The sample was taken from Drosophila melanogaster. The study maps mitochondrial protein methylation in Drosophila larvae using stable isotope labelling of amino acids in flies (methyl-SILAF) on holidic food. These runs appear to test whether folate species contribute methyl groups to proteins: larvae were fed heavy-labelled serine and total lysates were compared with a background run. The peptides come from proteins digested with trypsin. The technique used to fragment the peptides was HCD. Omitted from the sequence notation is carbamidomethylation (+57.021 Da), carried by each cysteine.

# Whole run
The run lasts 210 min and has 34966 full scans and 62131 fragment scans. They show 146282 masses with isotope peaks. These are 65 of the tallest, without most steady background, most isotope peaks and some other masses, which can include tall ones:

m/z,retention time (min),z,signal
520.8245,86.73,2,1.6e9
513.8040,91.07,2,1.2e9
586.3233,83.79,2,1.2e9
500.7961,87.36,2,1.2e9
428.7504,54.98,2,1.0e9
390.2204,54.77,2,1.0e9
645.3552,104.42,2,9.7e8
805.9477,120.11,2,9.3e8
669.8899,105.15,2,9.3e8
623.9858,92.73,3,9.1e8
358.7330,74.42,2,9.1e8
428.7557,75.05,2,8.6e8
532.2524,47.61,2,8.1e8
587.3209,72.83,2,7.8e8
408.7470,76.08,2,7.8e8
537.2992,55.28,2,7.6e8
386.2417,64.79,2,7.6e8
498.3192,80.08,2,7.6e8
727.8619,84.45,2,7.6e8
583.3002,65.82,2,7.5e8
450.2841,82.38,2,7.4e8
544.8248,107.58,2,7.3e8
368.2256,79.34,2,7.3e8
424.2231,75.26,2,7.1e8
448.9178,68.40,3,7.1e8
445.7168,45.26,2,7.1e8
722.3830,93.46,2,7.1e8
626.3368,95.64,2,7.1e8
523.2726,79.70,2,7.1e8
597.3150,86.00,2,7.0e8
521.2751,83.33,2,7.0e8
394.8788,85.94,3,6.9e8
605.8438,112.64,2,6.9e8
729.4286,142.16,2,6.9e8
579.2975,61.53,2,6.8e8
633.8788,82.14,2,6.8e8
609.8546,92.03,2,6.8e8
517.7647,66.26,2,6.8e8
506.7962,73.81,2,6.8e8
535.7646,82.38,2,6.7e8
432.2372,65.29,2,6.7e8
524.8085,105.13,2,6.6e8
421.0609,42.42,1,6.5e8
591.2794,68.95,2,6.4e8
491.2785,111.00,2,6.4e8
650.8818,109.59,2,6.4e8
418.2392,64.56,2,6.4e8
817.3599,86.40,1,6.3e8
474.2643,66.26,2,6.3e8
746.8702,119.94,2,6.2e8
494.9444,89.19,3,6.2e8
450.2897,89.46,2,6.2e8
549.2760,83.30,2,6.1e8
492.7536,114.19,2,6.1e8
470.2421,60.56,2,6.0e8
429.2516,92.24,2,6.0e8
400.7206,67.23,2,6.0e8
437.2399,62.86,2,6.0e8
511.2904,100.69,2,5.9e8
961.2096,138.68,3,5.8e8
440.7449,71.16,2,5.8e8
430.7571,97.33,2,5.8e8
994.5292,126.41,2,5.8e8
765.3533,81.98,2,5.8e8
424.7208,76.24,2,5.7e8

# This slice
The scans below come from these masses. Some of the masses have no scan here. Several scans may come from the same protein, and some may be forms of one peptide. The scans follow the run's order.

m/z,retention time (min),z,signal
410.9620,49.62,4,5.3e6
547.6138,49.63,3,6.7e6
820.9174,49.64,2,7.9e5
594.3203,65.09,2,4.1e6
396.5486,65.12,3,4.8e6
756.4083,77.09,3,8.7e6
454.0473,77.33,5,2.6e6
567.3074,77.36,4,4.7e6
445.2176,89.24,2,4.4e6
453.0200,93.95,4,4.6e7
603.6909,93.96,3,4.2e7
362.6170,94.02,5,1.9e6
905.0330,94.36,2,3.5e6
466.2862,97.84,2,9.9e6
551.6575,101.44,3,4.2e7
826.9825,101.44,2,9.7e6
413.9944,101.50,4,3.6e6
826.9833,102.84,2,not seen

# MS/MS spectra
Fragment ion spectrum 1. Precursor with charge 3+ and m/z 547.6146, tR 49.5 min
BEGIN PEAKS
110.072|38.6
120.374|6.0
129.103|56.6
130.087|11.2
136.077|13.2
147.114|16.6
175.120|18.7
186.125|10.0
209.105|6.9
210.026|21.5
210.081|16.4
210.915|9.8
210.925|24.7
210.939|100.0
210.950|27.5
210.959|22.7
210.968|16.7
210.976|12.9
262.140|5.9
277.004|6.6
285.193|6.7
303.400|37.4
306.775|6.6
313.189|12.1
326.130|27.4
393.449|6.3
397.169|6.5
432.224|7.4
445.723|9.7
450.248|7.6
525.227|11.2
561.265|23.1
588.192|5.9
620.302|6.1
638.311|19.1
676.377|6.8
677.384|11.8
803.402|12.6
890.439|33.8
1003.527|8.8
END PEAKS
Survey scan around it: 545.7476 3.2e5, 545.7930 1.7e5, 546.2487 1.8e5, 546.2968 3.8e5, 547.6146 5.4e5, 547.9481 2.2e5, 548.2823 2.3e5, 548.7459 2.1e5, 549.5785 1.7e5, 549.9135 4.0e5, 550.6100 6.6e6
Call: MGHAGAIISGGKGGANDK
Assignment confidence: 0.99
Explained peaks: {"147.114": "y1", "262.140": "y2", "561.265": "y6", "803.402": "y9", "890.439": "y10", "445.723": "y10²⁺", "1003.527": "y11", "326.130": "b3", "397.169": "b4", "525.227": "b6", "638.311": "b7", "129.103": "y1-H2O", "130.087": "y1-NH3", "620.302": "b7-H2O", "313.189": "internal AGAI", "110.072": "immonium H"}

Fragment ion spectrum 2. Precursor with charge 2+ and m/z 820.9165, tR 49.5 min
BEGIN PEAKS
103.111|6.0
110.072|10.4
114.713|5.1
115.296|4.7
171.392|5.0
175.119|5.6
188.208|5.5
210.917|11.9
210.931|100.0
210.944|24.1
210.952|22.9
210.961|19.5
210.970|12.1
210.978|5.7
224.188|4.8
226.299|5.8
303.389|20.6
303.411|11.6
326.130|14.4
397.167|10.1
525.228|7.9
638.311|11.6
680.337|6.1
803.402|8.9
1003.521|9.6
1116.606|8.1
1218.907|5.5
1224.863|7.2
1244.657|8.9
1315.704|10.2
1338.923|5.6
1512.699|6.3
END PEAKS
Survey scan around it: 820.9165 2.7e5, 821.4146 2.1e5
Same neutral mass as scan 1, at another charge and at about the same time. Shared peaks include that scan's b3, b4, b6, b7, y9 and y11.
Call: MGHAGAIISGGKGGANDK
Assignment confidence: 0.90
Explained peaks: {"803.402": "y9", "1003.521": "y11", "1116.606": "y12", "1244.657": "y14", "1315.704": "y15", "326.130": "b3", "397.167": "b4", "525.228": "b6", "638.311": "b7", "110.072": "immonium H"}

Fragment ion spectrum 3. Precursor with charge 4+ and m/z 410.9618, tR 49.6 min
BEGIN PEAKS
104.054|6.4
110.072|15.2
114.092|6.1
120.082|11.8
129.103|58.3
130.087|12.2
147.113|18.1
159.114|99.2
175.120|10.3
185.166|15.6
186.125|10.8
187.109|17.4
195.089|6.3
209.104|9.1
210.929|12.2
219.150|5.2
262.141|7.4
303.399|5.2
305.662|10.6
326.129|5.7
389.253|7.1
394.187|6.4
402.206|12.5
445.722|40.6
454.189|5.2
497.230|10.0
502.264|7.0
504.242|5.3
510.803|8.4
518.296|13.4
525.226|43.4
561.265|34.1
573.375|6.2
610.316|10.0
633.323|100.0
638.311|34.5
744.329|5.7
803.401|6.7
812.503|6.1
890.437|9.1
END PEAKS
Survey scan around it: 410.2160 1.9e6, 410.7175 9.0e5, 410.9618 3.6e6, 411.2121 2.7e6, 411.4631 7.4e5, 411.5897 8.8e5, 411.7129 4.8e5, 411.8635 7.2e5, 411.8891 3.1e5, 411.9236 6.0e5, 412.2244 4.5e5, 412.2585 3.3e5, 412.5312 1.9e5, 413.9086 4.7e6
The same neutral mass as scan 2, at another charge and at about the same time. The peaks in common include that scan's b3, b6, b7 and y9.
Call: MGHAGAIISGGKGGANDK
Assignment confidence: 0.99
Explained peaks: {"147.113": "y1", "262.141": "y2", "504.242": "y5", "561.265": "y6", "803.401": "y9", "402.206": "y9²⁺", "890.437": "y10", "445.722": "y10²⁺", "502.264": "y11²⁺", "326.129": "b3", "454.189": "b5", "525.226": "b6", "638.311": "b7", "633.323": "b15²⁺", "129.103": "y1-H2O", "130.087": "y1-NH3", "497.230": "a6", "610.316": "a7", "186.125": "internal GK", "195.089": "internal GH", "209.104": "internal HA", "104.054": "immonium M", "110.072": "immonium H"}

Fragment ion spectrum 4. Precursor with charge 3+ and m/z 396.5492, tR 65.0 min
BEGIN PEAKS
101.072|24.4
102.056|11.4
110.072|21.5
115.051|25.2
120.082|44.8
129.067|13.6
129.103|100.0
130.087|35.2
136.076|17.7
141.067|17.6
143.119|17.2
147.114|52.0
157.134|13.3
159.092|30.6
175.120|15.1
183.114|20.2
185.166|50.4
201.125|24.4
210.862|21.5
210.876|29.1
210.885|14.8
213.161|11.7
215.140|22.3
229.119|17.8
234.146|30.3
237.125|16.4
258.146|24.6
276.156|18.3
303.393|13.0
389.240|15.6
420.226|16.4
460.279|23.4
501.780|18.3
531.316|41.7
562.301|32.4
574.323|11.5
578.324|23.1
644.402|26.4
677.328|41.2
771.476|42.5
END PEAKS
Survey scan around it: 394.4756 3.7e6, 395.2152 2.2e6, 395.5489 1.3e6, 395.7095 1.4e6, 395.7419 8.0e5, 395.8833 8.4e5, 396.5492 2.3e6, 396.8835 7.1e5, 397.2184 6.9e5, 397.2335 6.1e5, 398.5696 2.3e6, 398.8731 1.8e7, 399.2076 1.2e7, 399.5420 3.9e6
Call: GGAN(deam)DKIAALEK
Assignment confidence: 0.95
Explained peaks: {"147.114": "y1", "276.156": "y2", "389.240": "y3", "460.279": "y4", "531.316": "y5", "644.402": "y6", "501.780": "y9²⁺", "115.051": "b2", "129.103": "y1-H2O", "130.087": "y1-NH3", "258.146": "y2-H2O", "102.056": "immonium E"}

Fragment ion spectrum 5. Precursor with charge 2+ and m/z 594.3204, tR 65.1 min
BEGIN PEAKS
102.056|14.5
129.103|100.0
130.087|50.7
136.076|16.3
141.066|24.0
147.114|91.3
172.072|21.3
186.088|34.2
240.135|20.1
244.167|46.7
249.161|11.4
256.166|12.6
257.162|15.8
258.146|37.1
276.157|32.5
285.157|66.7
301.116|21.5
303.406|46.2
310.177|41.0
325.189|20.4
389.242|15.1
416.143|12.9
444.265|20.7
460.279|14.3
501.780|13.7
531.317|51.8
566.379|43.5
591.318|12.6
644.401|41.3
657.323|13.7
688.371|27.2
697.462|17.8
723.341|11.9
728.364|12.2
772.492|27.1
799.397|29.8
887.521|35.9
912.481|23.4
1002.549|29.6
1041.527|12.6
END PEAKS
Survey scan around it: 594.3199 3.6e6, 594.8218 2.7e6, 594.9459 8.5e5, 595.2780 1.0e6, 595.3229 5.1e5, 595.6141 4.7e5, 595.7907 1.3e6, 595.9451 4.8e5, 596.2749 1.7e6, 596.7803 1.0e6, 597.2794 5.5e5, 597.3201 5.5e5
Same neutral mass as scan 4, at another charge and at about the same time. Shared peaks include scan 4's y1, y2, y3, y4, y5, y6 and y9²⁺.
Call: GGAN(deam)DKIAALEK
Assignment confidence: 0.99
Explained peaks: {"147.114": "y1", "276.157": "y2", "389.242": "y3", "460.279": "y4", "531.317": "y5", "644.401": "y6", "772.492": "y7", "887.521": "y8", "444.265": "y8²⁺", "1002.549": "y9", "501.780": "y9²⁺", "186.088": "b3", "301.116": "b4", "416.143": "b5", "657.323": "b7", "728.364": "b8", "799.397": "b9", "912.481": "b10", "1041.527": "b11", "129.103": "y1-H2O", "130.087": "y1-NH3", "258.146": "y2-H2O", "256.166": "internal IAA", "102.056": "immonium E"}

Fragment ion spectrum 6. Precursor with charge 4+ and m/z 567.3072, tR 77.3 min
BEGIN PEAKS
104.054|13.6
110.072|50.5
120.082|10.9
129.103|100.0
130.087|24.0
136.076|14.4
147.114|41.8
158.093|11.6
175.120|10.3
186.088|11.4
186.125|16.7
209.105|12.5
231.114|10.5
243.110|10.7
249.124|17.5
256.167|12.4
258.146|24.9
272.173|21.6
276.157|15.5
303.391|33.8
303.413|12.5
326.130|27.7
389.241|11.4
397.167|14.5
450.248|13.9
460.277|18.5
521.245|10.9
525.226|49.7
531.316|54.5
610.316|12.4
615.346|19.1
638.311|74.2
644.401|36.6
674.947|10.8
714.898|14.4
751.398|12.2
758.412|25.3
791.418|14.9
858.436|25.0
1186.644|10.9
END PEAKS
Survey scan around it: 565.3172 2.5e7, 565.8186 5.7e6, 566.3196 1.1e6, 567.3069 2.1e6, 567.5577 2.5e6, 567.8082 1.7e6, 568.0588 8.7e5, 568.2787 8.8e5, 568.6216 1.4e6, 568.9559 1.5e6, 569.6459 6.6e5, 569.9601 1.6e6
Against scan 1, this peptide measures about 625.38 Da heavier. The peaks in common include that scan's b3, b4, b6, b7 and y1. Shifted by that mass, divided by the ion's charge: scan 1's y6 to 1186.644 (y12 here), y10²⁺ to 758.412 (y16²⁺ here).
Call: MGHAGAIISGGKGGANDKIAALEK
Assignment confidence: 0.99
Explained peaks: {"147.114": "y1", "276.157": "y2", "389.241": "y3", "460.277": "y4", "531.316": "y5", "644.401": "y6", "1186.644": "y12", "714.898": "y15²⁺", "758.412": "y16²⁺", "326.130": "b3", "397.167": "b4", "525.226": "b6", "638.311": "b7", "751.398": "b8", "129.103": "y1-H2O", "130.087": "y1-NH3", "258.146": "y2-H2O", "610.316": "a7", "158.093": "internal AN-CO", "186.088": "internal AN", "186.125": "internal GK", "209.105": "internal HA", "243.110": "internal GAN", "256.167": "internal IAA", "104.054": "immonium M", "110.072": "immonium H"}

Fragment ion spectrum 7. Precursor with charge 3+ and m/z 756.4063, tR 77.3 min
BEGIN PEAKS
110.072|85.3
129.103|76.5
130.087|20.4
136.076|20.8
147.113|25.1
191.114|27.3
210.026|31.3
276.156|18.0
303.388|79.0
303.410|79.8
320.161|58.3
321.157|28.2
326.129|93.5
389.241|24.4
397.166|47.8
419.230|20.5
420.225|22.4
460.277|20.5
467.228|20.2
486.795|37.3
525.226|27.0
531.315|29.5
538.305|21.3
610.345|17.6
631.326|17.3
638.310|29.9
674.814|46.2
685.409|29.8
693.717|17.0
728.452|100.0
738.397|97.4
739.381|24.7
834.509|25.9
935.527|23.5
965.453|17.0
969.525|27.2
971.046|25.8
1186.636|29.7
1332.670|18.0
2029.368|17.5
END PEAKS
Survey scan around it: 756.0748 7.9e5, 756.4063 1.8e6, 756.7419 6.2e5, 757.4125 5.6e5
Call: MGHAGAIISGGKGGANDKIAALEK picked at isotope +1
Assignment confidence: 0.90
Explained peaks: {"147.113": "y1", "276.156": "y2", "389.241": "y3", "460.277": "y4", "531.315": "y5", "1186.636": "y12", "935.527": "y20²⁺", "971.046": "y21²⁺", "326.129": "b3", "397.166": "b4", "525.226": "b6", "638.310": "b7", "129.103": "y1-H2O", "130.087": "y1-NH3", "110.072": "immonium H"}

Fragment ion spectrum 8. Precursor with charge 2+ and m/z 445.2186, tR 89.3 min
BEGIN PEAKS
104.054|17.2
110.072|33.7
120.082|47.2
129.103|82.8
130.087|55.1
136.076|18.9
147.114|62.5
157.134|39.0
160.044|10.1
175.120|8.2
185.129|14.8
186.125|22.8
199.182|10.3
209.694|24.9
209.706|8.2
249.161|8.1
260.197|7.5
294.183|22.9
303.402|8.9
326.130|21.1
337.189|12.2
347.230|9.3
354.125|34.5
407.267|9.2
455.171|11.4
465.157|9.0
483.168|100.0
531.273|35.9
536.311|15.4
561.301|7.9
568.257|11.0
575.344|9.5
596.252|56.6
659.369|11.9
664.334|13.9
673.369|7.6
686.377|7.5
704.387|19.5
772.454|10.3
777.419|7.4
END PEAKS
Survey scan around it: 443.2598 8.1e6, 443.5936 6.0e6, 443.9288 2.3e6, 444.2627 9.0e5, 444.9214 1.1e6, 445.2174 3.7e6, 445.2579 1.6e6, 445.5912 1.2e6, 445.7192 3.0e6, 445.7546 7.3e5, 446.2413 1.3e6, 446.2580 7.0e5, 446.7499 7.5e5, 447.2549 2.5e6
Call: (fo)-MGHELFK
Assignment confidence: 0.90
Explained peaks: {"147.114": "y1", "294.183": "y2", "407.267": "y3", "536.311": "y4", "673.369": "y5", "337.189": "y5²⁺", "160.044": "b1", "354.125": "b3", "483.168": "b4", "596.252": "b5", "129.103": "y1-H2O", "130.087": "y1-NH3", "465.157": "b4-H2O", "326.130": "a3", "455.171": "a4", "568.257": "a5", "104.054": "immonium M", "110.072": "immonium H", "120.082": "immonium F"}

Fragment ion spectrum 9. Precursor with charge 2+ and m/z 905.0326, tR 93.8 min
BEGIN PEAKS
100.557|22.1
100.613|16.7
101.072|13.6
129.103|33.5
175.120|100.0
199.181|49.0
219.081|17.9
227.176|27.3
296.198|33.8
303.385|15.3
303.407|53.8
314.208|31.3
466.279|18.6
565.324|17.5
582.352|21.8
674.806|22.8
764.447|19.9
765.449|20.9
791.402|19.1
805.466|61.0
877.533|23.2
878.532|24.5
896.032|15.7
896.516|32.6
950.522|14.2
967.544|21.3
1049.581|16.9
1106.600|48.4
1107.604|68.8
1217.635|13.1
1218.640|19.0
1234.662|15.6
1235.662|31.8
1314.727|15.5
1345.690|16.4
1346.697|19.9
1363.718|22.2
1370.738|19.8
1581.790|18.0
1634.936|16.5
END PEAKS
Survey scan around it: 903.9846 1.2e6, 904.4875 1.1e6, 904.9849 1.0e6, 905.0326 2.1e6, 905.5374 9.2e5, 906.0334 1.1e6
Call: AKPVVSFIAGVSAPPGRR
Assignment confidence: 0.90
Explained peaks: {"175.120": "y1", "896.516": "y9", "967.544": "y10", "1314.727": "y13", "805.466": "y16²⁺", "582.352": "b6", "1634.936": "b17", "950.522": "y10-NH3", "565.324": "b6-NH3", "896.032": "parent-H2O²⁺", "296.198": "internal PVV"}
Another precursor seems to contribute: IISMQQGGDLGQIYKR, 2+, precursor 903.99. Ions: b2 227.176, b3 314.208, y3 466.279, y6 764.447, y9 1049.581, y10 1106.600, y11 1234.662

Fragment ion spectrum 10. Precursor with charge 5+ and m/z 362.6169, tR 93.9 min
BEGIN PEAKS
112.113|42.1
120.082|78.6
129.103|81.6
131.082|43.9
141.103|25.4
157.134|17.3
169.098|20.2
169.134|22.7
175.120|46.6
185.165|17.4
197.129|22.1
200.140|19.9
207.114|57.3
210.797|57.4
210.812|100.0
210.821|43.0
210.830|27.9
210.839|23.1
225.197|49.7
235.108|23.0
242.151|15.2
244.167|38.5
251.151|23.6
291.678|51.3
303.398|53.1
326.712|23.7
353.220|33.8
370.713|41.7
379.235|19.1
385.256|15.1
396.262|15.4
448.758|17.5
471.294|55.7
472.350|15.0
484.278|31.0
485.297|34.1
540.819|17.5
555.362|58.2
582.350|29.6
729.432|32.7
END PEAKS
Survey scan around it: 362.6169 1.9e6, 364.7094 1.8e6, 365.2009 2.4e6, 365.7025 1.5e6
Call: AKPVVSFIAGVSAPPGRR
Assignment confidence: 0.99
Explained peaks: {"175.120": "y1", "485.297": "y4", "291.678": "y5²⁺", "370.713": "y7²⁺", "448.758": "y9²⁺", "484.278": "y10²⁺", "540.819": "y11²⁺", "200.140": "b2", "396.262": "b4", "729.432": "b7", "379.235": "b4-NH3", "242.151": "internal IAG", "120.082": "immonium F"}

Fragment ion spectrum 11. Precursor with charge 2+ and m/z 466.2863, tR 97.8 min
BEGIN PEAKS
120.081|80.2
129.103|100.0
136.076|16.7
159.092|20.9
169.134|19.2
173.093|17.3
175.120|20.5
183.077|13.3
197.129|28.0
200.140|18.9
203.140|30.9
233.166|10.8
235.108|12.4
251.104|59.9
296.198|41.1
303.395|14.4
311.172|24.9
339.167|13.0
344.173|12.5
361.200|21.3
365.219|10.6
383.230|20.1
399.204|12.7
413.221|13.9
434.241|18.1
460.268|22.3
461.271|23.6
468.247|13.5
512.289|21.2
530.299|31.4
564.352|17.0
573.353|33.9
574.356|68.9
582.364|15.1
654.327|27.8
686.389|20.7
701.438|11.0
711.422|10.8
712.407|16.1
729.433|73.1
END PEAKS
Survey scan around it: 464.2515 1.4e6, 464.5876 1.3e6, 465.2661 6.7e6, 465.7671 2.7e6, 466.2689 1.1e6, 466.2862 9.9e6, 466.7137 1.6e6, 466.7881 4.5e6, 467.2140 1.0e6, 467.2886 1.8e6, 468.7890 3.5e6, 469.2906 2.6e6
Call: AKPVVSFIA
Assignment confidence: 0.55
Could also be: something else, 0.45
Explained peaks: {"203.140": "y2", "200.140": "b2", "582.364": "b6", "729.433": "b7", "365.219": "b7²⁺", "564.352": "b6-H2O", "711.422": "b7-H2O", "712.407": "b7-NH3", "701.438": "a7", "296.198": "internal PVV", "383.230": "internal PVVS", "530.299": "internal PVVSF", "120.081": "immonium F"}

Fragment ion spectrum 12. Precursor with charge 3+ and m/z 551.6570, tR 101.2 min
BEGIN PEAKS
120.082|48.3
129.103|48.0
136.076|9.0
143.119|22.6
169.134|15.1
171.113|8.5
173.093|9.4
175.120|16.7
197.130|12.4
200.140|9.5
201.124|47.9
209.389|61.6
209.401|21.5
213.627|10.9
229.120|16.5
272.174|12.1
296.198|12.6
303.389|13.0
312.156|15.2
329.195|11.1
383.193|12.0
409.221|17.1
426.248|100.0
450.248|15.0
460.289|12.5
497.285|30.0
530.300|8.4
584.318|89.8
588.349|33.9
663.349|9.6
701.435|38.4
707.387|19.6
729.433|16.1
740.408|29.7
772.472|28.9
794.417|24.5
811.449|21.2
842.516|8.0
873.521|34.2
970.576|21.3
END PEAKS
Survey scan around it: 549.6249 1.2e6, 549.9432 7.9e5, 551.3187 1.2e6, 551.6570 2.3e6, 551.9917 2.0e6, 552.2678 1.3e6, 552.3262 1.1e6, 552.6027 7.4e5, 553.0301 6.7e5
Relative to scan 10, the neutral mass is about 156.10 Da lighter. The peaks in common include that scan's b2, b7 and y1. Shifted by that mass, divided by the ion's charge: scan 10's y4 to 329.195 (y3 here), y5²⁺ to 213.627 (y4²⁺ here).
Call: AKPVVSFIAGVSAPPGR
Assignment confidence: 0.99
Explained peaks: {"175.120": "y1", "329.195": "y3", "426.248": "y4", "213.627": "y4²⁺", "497.285": "y5", "584.318": "y6", "740.408": "y8", "811.449": "y9", "200.140": "b2", "729.433": "b7", "842.516": "b8", "970.576": "b10", "409.221": "y4-NH3", "794.417": "y9-NH3", "701.435": "a7", "169.134": "internal PV-CO", "197.130": "internal PV", "296.198": "internal PVV", "530.300": "internal PVVSF", "120.082": "immonium F"}

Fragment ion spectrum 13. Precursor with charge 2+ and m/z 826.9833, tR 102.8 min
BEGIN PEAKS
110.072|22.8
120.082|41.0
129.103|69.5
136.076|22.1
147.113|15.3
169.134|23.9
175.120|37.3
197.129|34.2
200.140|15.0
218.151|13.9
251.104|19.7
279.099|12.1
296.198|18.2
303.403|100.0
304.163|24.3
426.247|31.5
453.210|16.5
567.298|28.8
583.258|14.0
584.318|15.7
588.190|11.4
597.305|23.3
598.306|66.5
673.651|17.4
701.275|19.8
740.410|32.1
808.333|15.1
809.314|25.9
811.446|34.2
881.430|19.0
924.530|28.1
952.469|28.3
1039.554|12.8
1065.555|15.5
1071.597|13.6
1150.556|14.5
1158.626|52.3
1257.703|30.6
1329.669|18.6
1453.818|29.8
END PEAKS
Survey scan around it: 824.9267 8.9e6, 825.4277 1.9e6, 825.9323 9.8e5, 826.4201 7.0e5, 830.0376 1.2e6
Same neutral mass as scan 12, in a different charge state, but 2 min later. Recurring here: that scan's b2, y1, y4, y6, y8 and y9.
Call: AKPVVSFIAGVSAPPGR
Assignment confidence: 0.98
Explained peaks: {"175.120": "y1", "426.247": "y4", "584.318": "y6", "740.410": "y8", "811.446": "y9", "924.530": "y10", "1071.597": "y11", "1158.626": "y12", "1257.703": "y13", "1453.818": "y15", "200.140": "b2", "296.198": "internal PVV", "120.082": "immonium F"}

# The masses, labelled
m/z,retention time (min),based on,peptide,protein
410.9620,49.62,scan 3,MGHAGAIISGGKGGANDK,Scsalpha1
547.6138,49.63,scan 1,MGHAGAIISGGKGGANDK,Scsalpha1
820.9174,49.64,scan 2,MGHAGAIISGGKGGANDK,Scsalpha1
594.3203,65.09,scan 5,GGAN(deam)DKIAALEK,Scsalpha1
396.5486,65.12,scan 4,GGAN(deam)DKIAALEK,Scsalpha1
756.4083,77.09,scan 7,MGHAGAIISGGKGGANDKIAALEK picked at isotope +1,Scsalpha1
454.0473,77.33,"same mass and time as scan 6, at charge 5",MGHAGAIISGGKGGANDKIAALEK,Scsalpha1
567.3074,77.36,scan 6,MGHAGAIISGGKGGANDKIAALEK,Scsalpha1
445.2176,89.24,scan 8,(fo)-MGHELFK,Scsalpha1
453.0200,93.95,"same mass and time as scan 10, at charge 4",AKPVVSFIAGVSAPPGRR,Scsalpha1
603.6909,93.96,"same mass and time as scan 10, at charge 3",AKPVVSFIAGVSAPPGRR,Scsalpha1
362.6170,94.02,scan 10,AKPVVSFIAGVSAPPGRR,Scsalpha1
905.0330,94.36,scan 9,AKPVVSFIAGVSAPPGRR,Scsalpha1
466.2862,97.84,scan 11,AKPVVSFIA (uncertain),"Scsalpha1, if the peptide is right"
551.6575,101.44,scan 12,AKPVVSFIAGVSAPPGR,Scsalpha1
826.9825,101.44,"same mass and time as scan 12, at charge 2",AKPVVSFIAGVSAPPGR,Scsalpha1
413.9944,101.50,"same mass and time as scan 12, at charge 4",AKPVVSFIAGVSAPPGR,Scsalpha1
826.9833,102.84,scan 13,AKPVVSFIAGVSAPPGR,Scsalpha1

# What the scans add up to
- Scans 1, 2, 3, 4, 5, 6, 7, 8, 9, 10, 12 and 13: 6 peptides of Succinate--CoA ligase [ADP/GDP-forming] subunit alpha, mitochondrial (Scsalpha1, Q94522). These scans cover residues 261-302 and 314-320 of its 328 residues. Scan 11 may belong here too.